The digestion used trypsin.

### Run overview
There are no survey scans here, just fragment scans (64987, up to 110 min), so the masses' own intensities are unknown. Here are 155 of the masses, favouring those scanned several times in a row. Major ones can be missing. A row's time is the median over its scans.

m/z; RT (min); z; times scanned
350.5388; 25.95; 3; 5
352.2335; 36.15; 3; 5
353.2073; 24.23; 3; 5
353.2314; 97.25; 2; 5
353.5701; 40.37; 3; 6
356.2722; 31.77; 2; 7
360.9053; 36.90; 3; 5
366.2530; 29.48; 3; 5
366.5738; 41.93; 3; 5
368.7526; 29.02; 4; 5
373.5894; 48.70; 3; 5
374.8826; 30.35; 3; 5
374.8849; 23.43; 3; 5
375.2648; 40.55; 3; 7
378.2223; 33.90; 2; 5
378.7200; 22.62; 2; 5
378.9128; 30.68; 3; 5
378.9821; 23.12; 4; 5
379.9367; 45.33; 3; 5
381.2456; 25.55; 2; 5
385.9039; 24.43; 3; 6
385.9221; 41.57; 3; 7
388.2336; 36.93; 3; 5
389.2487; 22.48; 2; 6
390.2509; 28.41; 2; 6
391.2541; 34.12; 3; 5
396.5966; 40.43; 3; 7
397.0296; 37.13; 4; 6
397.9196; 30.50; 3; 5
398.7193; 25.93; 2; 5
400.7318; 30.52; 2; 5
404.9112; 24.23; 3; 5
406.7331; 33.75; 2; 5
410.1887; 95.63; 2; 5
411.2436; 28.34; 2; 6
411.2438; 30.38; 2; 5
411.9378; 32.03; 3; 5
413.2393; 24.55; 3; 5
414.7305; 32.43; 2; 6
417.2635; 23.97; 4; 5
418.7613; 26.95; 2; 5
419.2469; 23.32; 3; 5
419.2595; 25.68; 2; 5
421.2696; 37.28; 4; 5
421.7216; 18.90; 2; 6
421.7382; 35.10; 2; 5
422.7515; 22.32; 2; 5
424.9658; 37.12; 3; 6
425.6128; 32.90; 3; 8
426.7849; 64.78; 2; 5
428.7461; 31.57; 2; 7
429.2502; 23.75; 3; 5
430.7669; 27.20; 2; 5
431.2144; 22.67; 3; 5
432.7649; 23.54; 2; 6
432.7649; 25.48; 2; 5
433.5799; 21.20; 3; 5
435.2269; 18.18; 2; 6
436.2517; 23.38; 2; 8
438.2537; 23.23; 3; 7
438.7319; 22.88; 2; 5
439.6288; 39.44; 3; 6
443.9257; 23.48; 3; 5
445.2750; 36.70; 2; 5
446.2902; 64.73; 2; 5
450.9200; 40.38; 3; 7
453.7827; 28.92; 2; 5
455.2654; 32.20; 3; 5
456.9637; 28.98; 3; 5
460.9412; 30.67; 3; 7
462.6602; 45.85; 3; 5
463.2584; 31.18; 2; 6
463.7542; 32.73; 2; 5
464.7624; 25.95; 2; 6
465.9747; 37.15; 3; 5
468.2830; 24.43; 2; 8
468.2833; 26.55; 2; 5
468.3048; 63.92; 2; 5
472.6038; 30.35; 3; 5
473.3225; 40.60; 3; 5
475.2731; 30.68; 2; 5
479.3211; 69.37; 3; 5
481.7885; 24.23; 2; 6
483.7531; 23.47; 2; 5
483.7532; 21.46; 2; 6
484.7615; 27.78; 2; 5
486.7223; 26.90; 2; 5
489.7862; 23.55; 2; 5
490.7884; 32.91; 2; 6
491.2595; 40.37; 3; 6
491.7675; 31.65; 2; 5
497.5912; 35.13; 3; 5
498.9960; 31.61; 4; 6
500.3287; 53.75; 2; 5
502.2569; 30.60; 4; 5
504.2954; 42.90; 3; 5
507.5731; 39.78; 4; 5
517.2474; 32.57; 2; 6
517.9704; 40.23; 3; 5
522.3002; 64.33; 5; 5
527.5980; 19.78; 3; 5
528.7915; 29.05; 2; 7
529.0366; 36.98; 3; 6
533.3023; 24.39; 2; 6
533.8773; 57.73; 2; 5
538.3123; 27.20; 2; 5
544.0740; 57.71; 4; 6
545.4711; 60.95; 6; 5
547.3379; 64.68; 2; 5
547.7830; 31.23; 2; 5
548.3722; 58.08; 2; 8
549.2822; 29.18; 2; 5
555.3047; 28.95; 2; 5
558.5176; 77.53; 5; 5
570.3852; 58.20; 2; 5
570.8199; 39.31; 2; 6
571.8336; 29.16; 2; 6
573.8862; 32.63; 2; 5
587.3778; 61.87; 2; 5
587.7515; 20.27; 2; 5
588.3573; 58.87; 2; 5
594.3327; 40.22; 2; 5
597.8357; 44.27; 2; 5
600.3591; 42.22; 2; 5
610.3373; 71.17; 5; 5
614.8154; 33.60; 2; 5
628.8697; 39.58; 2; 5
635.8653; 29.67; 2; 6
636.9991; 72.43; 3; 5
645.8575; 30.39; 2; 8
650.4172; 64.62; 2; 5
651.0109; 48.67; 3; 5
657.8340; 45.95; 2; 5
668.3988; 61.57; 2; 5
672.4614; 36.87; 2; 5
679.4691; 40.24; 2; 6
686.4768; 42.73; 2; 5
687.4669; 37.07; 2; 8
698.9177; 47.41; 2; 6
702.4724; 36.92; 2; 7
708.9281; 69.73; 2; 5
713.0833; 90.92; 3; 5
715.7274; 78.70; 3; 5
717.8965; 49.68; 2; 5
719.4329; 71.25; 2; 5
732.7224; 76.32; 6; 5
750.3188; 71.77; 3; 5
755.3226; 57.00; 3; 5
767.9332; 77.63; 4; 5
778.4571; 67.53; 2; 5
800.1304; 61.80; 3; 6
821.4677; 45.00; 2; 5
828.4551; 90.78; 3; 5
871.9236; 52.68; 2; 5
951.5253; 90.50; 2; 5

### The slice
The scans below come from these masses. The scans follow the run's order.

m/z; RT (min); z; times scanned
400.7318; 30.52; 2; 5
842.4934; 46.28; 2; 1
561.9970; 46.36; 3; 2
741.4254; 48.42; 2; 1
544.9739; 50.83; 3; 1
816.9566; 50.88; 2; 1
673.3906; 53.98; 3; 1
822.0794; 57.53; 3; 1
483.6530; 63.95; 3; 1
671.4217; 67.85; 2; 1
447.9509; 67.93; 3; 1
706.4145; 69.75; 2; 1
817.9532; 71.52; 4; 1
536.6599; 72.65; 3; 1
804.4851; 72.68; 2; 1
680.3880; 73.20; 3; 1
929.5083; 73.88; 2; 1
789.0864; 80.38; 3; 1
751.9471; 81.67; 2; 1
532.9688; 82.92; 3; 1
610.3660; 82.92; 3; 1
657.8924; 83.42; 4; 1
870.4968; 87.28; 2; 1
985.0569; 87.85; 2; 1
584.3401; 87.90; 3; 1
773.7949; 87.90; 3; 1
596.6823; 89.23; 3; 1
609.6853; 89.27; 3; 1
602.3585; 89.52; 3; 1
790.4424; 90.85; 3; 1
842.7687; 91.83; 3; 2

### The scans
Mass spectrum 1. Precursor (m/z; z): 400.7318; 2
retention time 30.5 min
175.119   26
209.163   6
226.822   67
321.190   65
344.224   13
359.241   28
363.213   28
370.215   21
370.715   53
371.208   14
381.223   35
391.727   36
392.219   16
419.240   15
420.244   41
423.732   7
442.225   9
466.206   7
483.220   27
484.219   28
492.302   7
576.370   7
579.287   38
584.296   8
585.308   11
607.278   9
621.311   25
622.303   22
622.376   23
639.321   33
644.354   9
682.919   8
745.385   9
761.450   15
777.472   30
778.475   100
Peak annotations: none made
Top hit: none found

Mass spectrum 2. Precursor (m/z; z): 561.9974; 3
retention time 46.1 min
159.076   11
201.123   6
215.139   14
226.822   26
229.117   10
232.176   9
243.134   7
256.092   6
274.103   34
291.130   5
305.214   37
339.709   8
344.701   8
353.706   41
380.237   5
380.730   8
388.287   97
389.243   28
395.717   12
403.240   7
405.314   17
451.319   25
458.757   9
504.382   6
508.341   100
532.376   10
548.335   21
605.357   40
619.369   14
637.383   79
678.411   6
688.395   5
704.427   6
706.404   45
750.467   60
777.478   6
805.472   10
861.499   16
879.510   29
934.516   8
Peak annotations:
ion	m/z
b2	159.076
internal-VE-CO	201.123
internal-EL-CO	215.139
internal-VE	229.117
internal-EL	243.134
b3-H2O	256.092
b3	274.103
tag ion	305.214
b4-H2O(2+)	344.701
b4(2+)	353.706
b5(2+)	403.240
y1	451.319
b6-H2O(2+)	458.757
internal-K(tmtpro)V-CO	504.382
y2	508.341
internal-K(tmtpro)V	532.376
internal-DK(tmtpro)	548.335
internal-GDK(tmtpro)	605.357
y3-H2O	619.369
y3	637.383
a4	678.411
b4-H2O	688.395
internal-GDK(tmtpro)V	704.427
b4	706.404
y4	750.467
a5	777.478
b5	805.472
y5-H2O	861.499
y5	879.510
b6	934.516
Top hit: TGDK(tmtpro)VELEGK(tmtpro)
Probability: 99%
Other contenders: none found

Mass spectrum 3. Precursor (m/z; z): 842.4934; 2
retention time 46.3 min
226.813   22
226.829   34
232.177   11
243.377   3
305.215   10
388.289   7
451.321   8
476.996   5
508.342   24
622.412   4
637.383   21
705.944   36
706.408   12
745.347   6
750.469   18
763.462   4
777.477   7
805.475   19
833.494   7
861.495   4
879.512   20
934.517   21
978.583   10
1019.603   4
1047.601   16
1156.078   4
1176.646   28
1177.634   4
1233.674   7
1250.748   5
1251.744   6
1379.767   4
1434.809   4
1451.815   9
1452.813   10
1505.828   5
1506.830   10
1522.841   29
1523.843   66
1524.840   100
The same neutral mass as scan 2, at another charge and at about the same time. Shared peaks include scan 2's b4, b5, b6, y1, y2, y3, y4 and y5.
Peak annotations:
ion	m/z
tag ion	305.215
y1	451.321
y2	508.342
y3	637.383
y7(2+)	705.944
b4	706.408
y4	750.469
y8(2+)	763.462
a5	777.477
b5	805.475
p-H2O(2+)	833.494
y5-H2O	861.495
y5	879.512
b6	934.517
y6	978.583
a7	1019.603
b7	1047.601
b8	1176.646
b9	1233.674
Top hit: TGDK(tmtpro)VELEGK(tmtpro)
Probability: 99%
Other contenders: none found

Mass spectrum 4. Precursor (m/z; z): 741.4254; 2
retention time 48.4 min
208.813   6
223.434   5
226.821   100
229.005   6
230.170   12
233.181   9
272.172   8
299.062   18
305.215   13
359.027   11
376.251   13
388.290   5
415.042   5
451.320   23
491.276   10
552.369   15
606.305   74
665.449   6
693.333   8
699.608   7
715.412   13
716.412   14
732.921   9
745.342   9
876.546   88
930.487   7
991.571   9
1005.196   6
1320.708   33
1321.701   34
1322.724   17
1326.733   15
Peak annotations:
ion	m/z
tag ion	305.215
b1	376.251
y1	451.320
b2	491.276
y2	552.369
b3	606.305
y3	665.449
p-NH3(2+)	732.921
y6	876.546
b7	930.487
y7	991.571
Top hit: (tmtpro)-ADDPGGLTK(tmtpro)
Probability: 99%
Other contenders: none found

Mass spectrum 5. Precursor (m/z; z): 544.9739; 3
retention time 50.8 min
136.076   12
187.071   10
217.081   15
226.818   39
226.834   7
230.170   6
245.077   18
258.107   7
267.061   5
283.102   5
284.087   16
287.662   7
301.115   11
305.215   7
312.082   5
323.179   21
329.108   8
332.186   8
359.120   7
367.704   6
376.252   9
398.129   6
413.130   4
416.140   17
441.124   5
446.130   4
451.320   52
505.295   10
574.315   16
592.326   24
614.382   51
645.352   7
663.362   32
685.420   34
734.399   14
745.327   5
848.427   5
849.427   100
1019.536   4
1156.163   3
Peak annotations:
ion	m/z
imm(Y)	136.076
internal-AD	187.071
internal-ES	217.081
internal-AAD	258.107
tag ion	305.215
b1	376.252
y1	451.320
b2	505.295
b3-H2O	574.315
b3	592.326
y2	614.382
b4-H2O	645.352
b4	663.362
y3	685.420
b5	734.399
b6	849.427
b8	1019.536
Top hit: (tmtpro)-AESAADVAYK(tmtpro)
Probability: 99%
Other contenders: none found

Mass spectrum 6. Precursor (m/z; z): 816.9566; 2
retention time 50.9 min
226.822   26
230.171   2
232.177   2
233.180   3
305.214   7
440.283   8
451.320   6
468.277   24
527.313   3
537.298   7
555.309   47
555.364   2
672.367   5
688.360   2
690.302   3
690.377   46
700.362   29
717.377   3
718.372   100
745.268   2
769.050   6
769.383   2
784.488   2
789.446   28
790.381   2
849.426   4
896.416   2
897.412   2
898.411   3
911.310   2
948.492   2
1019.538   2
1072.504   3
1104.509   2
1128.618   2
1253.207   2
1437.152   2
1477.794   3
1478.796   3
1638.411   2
Same neutral mass as scan 5, at another charge and at about the same time. The peaks in common include scan 5's b6, b8 and y1.
Peak annotations:
ion	m/z
tag ion	305.214
y1	451.320
y4	784.488
b6	849.426
b7	948.492
b8	1019.538
y8	1128.618
Top hit: (tmtpro)-AESAADVAYK(tmtpro)
Probability: 90%
Other contenders: none found

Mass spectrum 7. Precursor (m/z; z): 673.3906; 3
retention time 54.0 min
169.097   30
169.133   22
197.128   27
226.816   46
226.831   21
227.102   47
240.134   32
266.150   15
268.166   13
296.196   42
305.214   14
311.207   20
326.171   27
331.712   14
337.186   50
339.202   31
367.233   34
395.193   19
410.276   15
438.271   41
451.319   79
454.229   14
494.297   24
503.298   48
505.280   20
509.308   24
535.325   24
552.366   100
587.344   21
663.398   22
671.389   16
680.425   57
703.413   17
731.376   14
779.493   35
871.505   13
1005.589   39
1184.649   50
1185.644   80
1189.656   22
Peak annotations: none made
Top hit: no peptide assigned

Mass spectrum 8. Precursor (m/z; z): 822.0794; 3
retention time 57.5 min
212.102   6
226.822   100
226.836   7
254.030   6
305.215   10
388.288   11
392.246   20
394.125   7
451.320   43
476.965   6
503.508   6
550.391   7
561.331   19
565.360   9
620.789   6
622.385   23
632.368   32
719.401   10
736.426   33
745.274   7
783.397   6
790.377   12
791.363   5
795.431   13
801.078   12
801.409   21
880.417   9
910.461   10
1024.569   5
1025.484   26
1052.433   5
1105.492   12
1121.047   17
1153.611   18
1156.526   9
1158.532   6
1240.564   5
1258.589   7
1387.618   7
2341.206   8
Peak annotations:
ion	m/z
tag ion	305.215
internal-YDD	394.125
y1	451.320
b3	561.331
y2	565.360
y3	622.385
b4	632.368
y4-NH3	719.401
y4	736.426
b5	795.431
b6	910.461
b7	1025.484
b8	1156.526
Top hit: (tmtpro)-AGQAYDDMTEQTINGNK(tmtpro)
Probability: 99%
Other contenders: none found

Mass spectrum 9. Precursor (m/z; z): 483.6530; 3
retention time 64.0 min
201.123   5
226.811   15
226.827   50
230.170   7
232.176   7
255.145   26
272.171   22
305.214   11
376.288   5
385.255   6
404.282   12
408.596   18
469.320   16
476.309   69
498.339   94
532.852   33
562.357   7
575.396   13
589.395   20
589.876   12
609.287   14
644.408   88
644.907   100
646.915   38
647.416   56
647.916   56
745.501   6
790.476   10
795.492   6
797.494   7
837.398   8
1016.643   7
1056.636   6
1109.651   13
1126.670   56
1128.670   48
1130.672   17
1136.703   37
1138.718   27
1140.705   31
Peak annotations:
ion	m/z
y2-NH3	255.145
y2	272.171
tag ion	305.214
a1	376.288
y3	385.255
b1	404.282
b3(2+)	476.309
y4	498.339
b4(2+)	532.852
b5(2+)	589.395
Top hit: (tmtpro)-VK(tmtpro)DLLPR
Probability: 95%
Other contenders: none found

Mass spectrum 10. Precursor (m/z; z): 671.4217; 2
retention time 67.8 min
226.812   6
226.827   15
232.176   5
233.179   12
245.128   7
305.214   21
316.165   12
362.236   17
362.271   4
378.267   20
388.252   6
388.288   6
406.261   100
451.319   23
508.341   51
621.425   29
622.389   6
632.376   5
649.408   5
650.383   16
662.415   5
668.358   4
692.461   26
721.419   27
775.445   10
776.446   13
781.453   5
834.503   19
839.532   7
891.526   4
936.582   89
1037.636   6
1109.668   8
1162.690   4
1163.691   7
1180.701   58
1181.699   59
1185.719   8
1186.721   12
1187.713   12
Peak annotations:
ion	m/z
internal-PF	245.128
tag ion	305.214
internal-PFA	316.165
a1	378.267
b1	406.261
y1	451.319
y2	508.341
y3	621.425
a3	622.389
b3-H2O	632.376
b3	650.383
p-H2O(2+)	662.415
y4	692.461
b4	721.419
b5	834.503
y5	839.532
b6	891.526
y6	936.582
Top hit: (tmtpro)-TPFALGK(tmtpro)
Probability: 99%
Other contenders: none found

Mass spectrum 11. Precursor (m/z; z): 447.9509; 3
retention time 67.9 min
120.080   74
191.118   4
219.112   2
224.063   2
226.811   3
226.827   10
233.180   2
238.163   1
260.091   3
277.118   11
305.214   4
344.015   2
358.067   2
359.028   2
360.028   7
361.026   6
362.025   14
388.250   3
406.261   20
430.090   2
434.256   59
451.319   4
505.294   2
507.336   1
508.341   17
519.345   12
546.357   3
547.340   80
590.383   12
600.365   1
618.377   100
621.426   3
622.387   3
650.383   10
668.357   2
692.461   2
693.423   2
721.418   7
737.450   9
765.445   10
The same neutral mass as scan 10, in a different charge state and at about the same time. Shared peaks include that scan's b1, b3, b4, y1, y2, y3 and y4.
Peak annotations:
ion	m/z
imm(F)	120.080
tag ion	305.214
b1	406.261
y1	451.319
y2	508.341
y3	621.426
a3	622.387
b3	650.383
y4	692.461
a4	693.423
b4	721.418
Top hit: (tmtpro)-TPFALGK(tmtpro)
Probability: 98%
Other contenders: none found

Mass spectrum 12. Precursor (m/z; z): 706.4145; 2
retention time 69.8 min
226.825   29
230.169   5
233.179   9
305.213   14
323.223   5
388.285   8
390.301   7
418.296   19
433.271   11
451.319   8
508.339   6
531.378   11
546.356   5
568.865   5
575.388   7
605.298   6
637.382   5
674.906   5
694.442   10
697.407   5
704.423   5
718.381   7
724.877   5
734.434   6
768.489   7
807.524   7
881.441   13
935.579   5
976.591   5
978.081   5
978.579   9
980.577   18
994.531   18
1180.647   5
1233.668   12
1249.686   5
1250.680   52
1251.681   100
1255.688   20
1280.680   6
Peak annotations:
ion	m/z
tag ion	305.213
a1	390.301
b1	418.296
b2	531.378
y7	605.298
b3	694.442
p-H2O(2+)	697.407
y8	718.381
b4	807.524
y9	881.441
b6	935.579
y10	994.531
Top hit: (tmtpro)-LIYLGAGTSGR
Probability: 99%
Other contenders: none found

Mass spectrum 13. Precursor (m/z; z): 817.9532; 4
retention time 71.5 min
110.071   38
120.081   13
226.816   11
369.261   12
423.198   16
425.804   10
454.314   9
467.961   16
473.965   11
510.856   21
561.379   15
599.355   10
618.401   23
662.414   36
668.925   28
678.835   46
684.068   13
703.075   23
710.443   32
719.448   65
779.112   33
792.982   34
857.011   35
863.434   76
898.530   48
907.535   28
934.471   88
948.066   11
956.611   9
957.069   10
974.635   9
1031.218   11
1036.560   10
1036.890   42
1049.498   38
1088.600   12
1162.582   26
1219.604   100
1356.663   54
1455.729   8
Peak annotations:
ion	m/z
imm(H)	110.071
imm(F)	120.081
b1(2+)	369.261
internal-HGLD	423.198
b2(2+)	425.804
b3(2+)	454.314
b4(2+)	510.856
b5(2+)	561.379
b6(2+)	618.401
b7(2+)	668.925
y13(2+)	678.835
b13(3+)	684.068
b14(3+)	703.075
b8-H2O(2+)	710.443
b8(2+)	719.448
b16(3+)	779.112
b9(2+)	792.982
b10(2+)	857.011
y8	863.434
b11-H2O(2+)	898.530
b11(2+)	907.535
y9	934.471
b12-H2O(2+)	948.066
b12(2+)	957.069
y10	1049.498
y11	1162.582
y12	1219.604
y13	1356.663
y14	1455.729
Top hit: (tmtpro)-K(tmtpro)LGLTNTTFQTVHGLDAPGQFSTAR
Probability: 99%
Other contenders: none found

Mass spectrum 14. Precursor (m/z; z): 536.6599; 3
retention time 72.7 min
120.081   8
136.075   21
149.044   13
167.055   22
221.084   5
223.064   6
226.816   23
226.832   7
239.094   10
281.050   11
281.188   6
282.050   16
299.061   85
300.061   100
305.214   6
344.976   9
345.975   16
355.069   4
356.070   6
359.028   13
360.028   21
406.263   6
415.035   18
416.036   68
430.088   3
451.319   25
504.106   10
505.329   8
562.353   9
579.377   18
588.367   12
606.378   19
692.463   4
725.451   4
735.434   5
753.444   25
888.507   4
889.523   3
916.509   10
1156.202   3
Peak annotations:
ion	m/z
imm(F)	120.081
imm(Y)	136.075
tag ion	305.214
b1	406.263
y1	451.319
b2	505.329
y2-NH3	562.353
y2	579.377
b3-H2O	588.367
b3	606.378
y3	692.463
a4	725.451
b4-H2O	735.434
b4	753.444
b5	916.509
Top hit: (tmtpro)-TVTFYIQK(tmtpro)
Probability: 99%
Other contenders: none found

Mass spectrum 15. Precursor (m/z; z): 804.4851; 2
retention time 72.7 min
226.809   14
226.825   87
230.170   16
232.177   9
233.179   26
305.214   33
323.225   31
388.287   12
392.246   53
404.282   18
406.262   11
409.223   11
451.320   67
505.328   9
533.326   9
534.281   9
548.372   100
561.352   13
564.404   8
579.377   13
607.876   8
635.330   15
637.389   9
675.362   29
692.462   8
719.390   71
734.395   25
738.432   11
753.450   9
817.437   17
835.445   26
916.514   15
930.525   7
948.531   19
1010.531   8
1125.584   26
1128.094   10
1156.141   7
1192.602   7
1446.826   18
The same neutral mass as scan 14, in a different charge state and at about the same time. The peaks in common include that scan's b1, b2, b4, b5, y1, y2 and y3.
Peak annotations:
ion	m/z
tag ion	305.214
b1	406.262
y1	451.320
b2	505.328
y2	579.377
y3	692.462
b4	753.450
b5	916.514
Top hit: (tmtpro)-TVTFYIQK(tmtpro)
Probability: 90%
Other contenders: none found

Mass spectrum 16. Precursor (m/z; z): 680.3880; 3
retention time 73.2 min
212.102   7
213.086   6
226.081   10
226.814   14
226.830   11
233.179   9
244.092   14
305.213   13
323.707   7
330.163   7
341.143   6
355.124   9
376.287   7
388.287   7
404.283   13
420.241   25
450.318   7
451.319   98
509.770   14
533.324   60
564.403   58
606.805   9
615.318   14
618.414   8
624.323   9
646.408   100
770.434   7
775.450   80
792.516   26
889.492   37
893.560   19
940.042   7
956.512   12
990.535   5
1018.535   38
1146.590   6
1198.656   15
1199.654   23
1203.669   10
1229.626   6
Peak annotations:
ion	m/z
internal-EN-H2O	226.081
internal-EN	244.092
tag ion	305.213
internal-TLD	330.163
b1	420.241
y1	451.319
b2	533.324
y2	564.403
a3	618.414
b3	646.408
b4	775.450
y4	792.516
b5	889.492
y5	893.560
a6	990.535
b6	1018.535
b7	1146.590
b8-H2O	1229.626
Top hit: (tmtpro)-DLIENEQTLDLK(tmtpro)
Probability: 99%
Other contenders: none found

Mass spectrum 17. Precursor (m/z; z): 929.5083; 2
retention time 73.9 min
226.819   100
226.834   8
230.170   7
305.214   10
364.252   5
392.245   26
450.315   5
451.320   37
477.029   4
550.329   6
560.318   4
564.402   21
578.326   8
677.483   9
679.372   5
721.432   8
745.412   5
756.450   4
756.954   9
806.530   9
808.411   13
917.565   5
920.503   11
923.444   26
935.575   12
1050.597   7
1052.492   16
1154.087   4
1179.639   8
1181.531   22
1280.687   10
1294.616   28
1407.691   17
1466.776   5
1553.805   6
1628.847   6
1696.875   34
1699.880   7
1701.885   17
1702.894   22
Peak annotations:
ion	m/z
tag ion	305.214
a1	364.252
b1	392.245
y1	451.320
a2	550.329
b2-H2O	560.318
y2	564.402
b2	578.326
y3	677.483
b3	679.372
y4	806.530
b4	808.411
y5-H2O	917.565
p-H2O(2+)	920.503
b5	923.444
y5	935.575
y6	1050.597
b6	1052.492
y7	1179.639
b7	1181.531
y8	1280.687
b8	1294.616
b9	1407.691
y9	1466.776
Top hit: (tmtpro)-SWTEDEELLK(tmtpro)
Probability: 99%
Other contenders: none found

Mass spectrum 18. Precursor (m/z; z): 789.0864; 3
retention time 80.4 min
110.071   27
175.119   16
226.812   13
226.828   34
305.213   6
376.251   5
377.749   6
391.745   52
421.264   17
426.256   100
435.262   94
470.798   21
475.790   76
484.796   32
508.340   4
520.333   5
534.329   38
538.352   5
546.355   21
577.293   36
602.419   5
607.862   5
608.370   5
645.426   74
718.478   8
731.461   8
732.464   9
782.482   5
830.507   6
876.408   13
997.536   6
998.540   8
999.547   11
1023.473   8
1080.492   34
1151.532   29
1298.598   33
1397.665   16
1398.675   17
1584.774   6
Peak annotations:
ion	m/z
imm(H)	110.071
y1	175.119
tag ion	305.213
b5(2+)	391.745
b6-H2O(2+)	426.256
b6(2+)	435.262
b7-H2O(2+)	475.790
b7(2+)	484.796
b8(2+)	534.329
b3	546.355
y5	577.293
b9(2+)	607.862
b9(2+) iso1	608.370
b4	645.426
b5	782.482
y8	876.408
y9	1023.473
y10	1080.492
y11	1151.532
y12	1298.598
y13	1397.665
y13 iso1	1398.675
Top hit: (tmtpro)-IGAVHSVVFAGFSPDSISDR
Probability: 99%
Other contenders: none found

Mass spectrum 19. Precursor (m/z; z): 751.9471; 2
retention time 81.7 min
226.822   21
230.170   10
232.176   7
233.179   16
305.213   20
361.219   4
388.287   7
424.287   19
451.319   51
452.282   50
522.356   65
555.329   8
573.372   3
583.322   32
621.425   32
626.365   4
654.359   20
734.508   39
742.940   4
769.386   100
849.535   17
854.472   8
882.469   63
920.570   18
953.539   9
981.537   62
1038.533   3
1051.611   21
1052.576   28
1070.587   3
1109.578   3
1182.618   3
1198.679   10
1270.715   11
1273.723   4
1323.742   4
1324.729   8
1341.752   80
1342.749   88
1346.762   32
Peak annotations:
ion	m/z
tag ion	305.213
a1	424.287
y1	451.319
b1	452.282
y2	522.356
a2	555.329
b2	583.322
y3	621.425
a3	626.365
b3	654.359
y4	734.508
p-H2O(2+)	742.940
b4	769.386
y5	849.535
a5	854.472
b5	882.469
y6	920.570
a6	953.539
b6	981.537
y7	1051.611
b7	1052.576
Top hit: (tmtpro)-FMADLVAK(tmtpro)
Probability: 99%
Other contenders: none found

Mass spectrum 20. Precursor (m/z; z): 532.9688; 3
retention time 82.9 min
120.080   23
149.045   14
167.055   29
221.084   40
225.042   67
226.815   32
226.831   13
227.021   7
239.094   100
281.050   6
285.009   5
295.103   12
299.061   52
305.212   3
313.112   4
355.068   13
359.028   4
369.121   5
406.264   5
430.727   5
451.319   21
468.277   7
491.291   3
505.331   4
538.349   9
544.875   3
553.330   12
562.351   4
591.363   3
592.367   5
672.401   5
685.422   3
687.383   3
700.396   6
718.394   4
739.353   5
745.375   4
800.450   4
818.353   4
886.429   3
Peak annotations:
ion	m/z
imm(F)	120.080
tag ion	305.212
b1	406.264
y1	451.319
y2	538.349
b2	553.330
a3	672.401
y3	685.422
b3	700.396
y4	800.450
Top hit: (tmtpro)-TFFPDFSK(tmtpro)
Probability: 99%
Other contenders: none found

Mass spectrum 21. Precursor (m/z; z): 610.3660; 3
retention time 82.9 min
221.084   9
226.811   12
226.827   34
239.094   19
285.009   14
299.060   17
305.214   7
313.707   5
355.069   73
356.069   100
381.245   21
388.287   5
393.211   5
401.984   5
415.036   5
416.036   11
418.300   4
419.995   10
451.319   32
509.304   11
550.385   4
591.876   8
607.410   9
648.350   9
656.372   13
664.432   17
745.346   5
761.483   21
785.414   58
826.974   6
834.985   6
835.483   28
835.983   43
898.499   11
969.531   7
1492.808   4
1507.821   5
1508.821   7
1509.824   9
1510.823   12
Peak annotations: none made
Top hit: no confident match

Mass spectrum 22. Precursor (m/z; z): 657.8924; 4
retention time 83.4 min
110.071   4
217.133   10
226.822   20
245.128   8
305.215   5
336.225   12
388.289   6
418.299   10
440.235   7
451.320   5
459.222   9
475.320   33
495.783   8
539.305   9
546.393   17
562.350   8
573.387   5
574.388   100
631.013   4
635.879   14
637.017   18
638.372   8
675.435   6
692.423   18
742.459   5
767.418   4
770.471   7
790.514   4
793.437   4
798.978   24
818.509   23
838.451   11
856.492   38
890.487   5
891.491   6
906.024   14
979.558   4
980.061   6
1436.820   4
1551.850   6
Peak annotations:
ion	m/z
imm(H)	110.071
internal-PF-CO	217.133
internal-PF	245.128
tag ion	305.215
b1	418.299
y4	440.235
internal-PFVD	459.222
b2	475.320
y5	539.305
a3	546.393
b3	574.388
y9(2+)	635.879
y6	638.372
y10(2+)	692.423
y7	767.418
y12(2+)	770.471
a5	790.514
y13(2+)	798.978
b5	818.509
y8	838.451
y14(2+)	856.492
y15(2+)	906.024
y16(2+)	979.558
y16(2+) iso1	980.061
Top hit: (tmtpro)-IGVPFVDGGVIK(tmtpro)AEVVAHGR
Probability: 99%
Other contenders: none found

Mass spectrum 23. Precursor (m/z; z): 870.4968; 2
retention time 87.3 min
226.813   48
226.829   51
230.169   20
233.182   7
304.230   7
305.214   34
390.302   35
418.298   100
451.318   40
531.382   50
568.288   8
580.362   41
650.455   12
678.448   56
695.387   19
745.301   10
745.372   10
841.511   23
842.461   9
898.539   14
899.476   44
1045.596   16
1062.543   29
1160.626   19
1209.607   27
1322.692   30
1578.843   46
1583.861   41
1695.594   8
Peak annotations:
ion	m/z
tag ion	305.214
a1	390.302
b1	418.298
y1	451.318
b2	531.382
y2	580.362
a3	650.455
b3	678.448
y3	695.387
b4	841.511
y4	842.461
b5	898.539
y5	899.476
b6	1045.596
y6	1062.543
b7	1160.626
y7	1209.607
y8	1322.692
Top hit: (tmtpro)-ILFYGFDEK(tmtpro)
Probability: 99%
Other contenders: none found

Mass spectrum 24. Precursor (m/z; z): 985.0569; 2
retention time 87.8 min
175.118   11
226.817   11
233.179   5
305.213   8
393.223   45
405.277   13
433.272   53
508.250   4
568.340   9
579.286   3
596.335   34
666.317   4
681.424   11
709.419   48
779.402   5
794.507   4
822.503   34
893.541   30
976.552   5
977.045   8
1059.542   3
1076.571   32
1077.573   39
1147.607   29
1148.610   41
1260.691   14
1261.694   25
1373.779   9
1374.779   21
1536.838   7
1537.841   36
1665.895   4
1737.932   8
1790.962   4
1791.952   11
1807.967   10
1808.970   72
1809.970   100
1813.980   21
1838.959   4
Peak annotations:
ion	m/z
y1	175.118
tag ion	305.213
y3	393.223
a1	405.277
b1	433.272
y4	508.250
a2	568.340
y5	579.286
b2	596.335
y6	666.317
a3	681.424
b3	709.419
y7	779.402
a4	794.507
b4	822.503
b5	893.541
y10-NH3	1059.542
y10	1076.571
y10 iso1	1077.573
y11	1147.607
y11 iso1	1148.610
y12	1260.691
y13	1373.779
y14	1536.838
Top hit: (tmtpro)-QYLIAPSILSADFAR
Probability: 99%
Other contenders: none found

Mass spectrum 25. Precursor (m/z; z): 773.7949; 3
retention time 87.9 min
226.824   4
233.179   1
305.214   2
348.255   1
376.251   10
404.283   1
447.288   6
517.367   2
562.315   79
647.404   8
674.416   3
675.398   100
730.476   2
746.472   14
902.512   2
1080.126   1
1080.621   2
Peak annotations:
ion	m/z
tag ion	305.214
b1	404.283
b2	517.367
Top hit: (tmtpro)-VLPGQVMVELIK(tmtpro)NDR
Probability: 50%
Other contenders: none found

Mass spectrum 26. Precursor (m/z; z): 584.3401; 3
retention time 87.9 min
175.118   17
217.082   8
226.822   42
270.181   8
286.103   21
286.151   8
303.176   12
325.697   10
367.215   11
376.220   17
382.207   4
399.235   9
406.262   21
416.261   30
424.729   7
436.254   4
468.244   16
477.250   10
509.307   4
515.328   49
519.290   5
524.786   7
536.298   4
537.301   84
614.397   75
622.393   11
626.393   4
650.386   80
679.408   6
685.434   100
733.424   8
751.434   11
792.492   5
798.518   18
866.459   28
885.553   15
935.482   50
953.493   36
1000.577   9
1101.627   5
Peak annotations:
ion	m/z
y1	175.118
internal-TD	217.082
internal-AVV	270.181
y2-NH3	286.151
y2	303.176
y3-NH3	399.235
b1	406.262
y3	416.261
a2	509.307
y4	515.328
b2-H2O	519.290
b2	537.301
y5	614.397
a3	622.393
b3	650.386
y6	685.434
b4-H2O	733.424
b4	751.434
y7	798.518
b5	866.459
y8	885.553
b6-H2O	935.482
b6	953.493
y9	1000.577
y10	1101.627
Top hit: (tmtpro)-TMITDSLAVVLQR
Probability: 99%
Other contenders: none found

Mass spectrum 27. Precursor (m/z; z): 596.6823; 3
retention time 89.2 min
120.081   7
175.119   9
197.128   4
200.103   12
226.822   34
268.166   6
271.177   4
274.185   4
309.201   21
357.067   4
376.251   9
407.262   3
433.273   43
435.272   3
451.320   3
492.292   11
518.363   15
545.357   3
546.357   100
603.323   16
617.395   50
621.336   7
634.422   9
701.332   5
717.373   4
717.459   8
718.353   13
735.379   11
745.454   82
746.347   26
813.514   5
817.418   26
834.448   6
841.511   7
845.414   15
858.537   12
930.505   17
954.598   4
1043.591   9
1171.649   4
Peak annotations: none made
Top hit: unknown

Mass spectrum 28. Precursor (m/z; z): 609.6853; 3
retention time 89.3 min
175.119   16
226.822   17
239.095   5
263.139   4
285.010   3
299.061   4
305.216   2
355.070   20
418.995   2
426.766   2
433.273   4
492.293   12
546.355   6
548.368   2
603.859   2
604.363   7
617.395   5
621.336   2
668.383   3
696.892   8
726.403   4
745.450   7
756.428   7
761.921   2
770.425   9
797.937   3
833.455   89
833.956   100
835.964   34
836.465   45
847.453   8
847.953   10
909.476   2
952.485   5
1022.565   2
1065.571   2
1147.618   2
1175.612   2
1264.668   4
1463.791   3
Peak annotations:
ion	m/z
y1	175.119
tag ion	305.216
b2	433.273
y4	492.293
b3	546.355
b4	617.395
y13(2+)	726.403
b5	745.450
y8-NH3	952.485
y9-NH3	1065.571
y11-NH3	1264.668
Top hit: (tmtpro)-AGIAQILVNEGFIR and a sodium ion in place of a proton (+21.982 Da), position not fixed by the fragments
Probability: 40%
Other contenders: none found

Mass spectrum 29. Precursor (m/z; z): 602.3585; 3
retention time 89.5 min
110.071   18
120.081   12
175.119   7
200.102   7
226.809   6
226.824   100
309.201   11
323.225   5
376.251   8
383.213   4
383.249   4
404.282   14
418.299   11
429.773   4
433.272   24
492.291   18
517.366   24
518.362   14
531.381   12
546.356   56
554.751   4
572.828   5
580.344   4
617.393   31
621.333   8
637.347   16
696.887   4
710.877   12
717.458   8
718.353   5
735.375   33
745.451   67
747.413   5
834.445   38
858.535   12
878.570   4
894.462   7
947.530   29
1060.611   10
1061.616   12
Peak annotations:
ion	m/z
imm(F)	120.081
y1	175.119
internal-AQ	200.102
b1	376.251
b2	433.272
y4	492.291
a3	518.362
b3	546.356
b4	617.393
y5	621.333
a5	717.458
y6-NH3	718.353
y6	735.375
b5	745.451
y7	834.445
b6	858.535
y8	947.530
y9	1060.611
y9 iso1	1061.616
Top hit: (tmtpro)-AGIAQILVNEGFIR
Probability: 99%
Other contenders: none found

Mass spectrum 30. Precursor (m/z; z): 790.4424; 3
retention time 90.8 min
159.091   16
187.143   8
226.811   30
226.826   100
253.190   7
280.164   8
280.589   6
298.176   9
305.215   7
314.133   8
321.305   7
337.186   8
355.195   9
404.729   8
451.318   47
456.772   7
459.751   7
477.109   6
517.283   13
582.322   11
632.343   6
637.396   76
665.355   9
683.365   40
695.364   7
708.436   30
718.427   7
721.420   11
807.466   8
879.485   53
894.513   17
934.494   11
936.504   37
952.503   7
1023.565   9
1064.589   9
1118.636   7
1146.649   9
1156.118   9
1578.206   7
Peak annotations:
ion	m/z
imm(W)	159.091
internal-TPV-H2O	280.164
internal-TPV	298.176
tag ion	305.215
internal-TPVG	355.195
y1	451.318
b2	582.322
y2	637.396
b3-H2O	665.355
b3	683.365
y3	708.436
b5	879.485
y4	894.513
b6	936.504
y5	1023.565
y6-H2O	1118.636
b8	1146.649
Top hit: (tmtpro)-YNTPVGPLSLEWAWK(tmtpro)
Probability: 99%
Other contenders: none found

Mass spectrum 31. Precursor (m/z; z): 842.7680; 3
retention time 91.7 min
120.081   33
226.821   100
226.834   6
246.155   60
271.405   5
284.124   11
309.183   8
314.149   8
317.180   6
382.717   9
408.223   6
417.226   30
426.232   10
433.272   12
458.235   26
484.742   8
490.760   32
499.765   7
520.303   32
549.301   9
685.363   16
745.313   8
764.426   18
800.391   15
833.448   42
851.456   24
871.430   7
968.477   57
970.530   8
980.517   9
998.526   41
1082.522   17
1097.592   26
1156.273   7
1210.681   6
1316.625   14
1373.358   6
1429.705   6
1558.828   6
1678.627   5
Peak annotations:
ion	m/z
imm(F)	120.081
y2	246.155
internal-PAD	284.124
b1	433.272
y4	458.235
y9(2+)	484.742
b2	520.303
y6	685.363
b4	764.426
y7	800.391
b5-H2O	833.448
b5	851.456
y8	871.430
y9	968.477
a6	970.530
b6-H2O	980.517
b6	998.526
y10	1082.522
b7	1097.592
b8	1210.681
y12	1316.625
y13	1429.705
b11	1558.828
Top hit: (tmtpro)-QSPFSFVLSFNPADVQPN(deam)AR
Probability: 99%
Other contenders: none found

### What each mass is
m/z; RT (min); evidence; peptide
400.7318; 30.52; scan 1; not assigned
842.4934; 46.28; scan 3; TGDK(tmtpro)VELEGK(tmtpro)
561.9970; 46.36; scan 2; TGDK(tmtpro)VELEGK(tmtpro)
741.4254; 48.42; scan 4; (tmtpro)-ADDPGGLTK(tmtpro)
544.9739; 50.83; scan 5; (tmtpro)-AESAADVAYK(tmtpro)
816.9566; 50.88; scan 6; (tmtpro)-AESAADVAYK(tmtpro)
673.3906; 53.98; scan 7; not assigned
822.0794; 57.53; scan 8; (tmtpro)-AGQAYDDMTEQTINGNK(tmtpro)
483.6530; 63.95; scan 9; (tmtpro)-VK(tmtpro)DLLPR
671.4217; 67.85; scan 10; (tmtpro)-TPFALGK(tmtpro)
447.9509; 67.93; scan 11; (tmtpro)-TPFALGK(tmtpro)
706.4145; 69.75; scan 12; (tmtpro)-LIYLGAGTSGR
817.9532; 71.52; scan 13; (tmtpro)-K(tmtpro)LGLTNTTFQTVHGLDAPGQFSTAR
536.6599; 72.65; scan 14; (tmtpro)-TVTFYIQK(tmtpro)
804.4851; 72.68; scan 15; (tmtpro)-TVTFYIQK(tmtpro)
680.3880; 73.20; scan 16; (tmtpro)-DLIENEQTLDLK(tmtpro)
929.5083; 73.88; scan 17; (tmtpro)-SWTEDEELLK(tmtpro)
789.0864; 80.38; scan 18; (tmtpro)-IGAVHSVVFAGFSPDSISDR
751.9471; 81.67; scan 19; (tmtpro)-FMADLVAK(tmtpro)
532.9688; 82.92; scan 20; (tmtpro)-TFFPDFSK(tmtpro)
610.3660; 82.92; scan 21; not assigned
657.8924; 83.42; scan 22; (tmtpro)-IGVPFVDGGVIK(tmtpro)AEVVAHGR
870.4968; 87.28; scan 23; (tmtpro)-ILFYGFDEK(tmtpro)
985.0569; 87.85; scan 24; (tmtpro)-QYLIAPSILSADFAR
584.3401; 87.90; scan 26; (tmtpro)-TMITDSLAVVLQR
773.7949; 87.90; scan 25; (tmtpro)-VLPGQVMVELIK(tmtpro)NDR (only a guess)
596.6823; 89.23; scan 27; not assigned
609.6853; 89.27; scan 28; (tmtpro)-AGIAQILVNEGFIR, carrying a sodium ion in place of a proton (+21.982 Da) at an undetermined site (only a guess)
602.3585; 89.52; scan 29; (tmtpro)-AGIAQILVNEGFIR
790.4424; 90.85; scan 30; (tmtpro)-YNTPVGPLSLEWAWK(tmtpro)
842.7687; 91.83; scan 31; (tmtpro)-QSPFSFVLSFNPADVQPN(deam)AR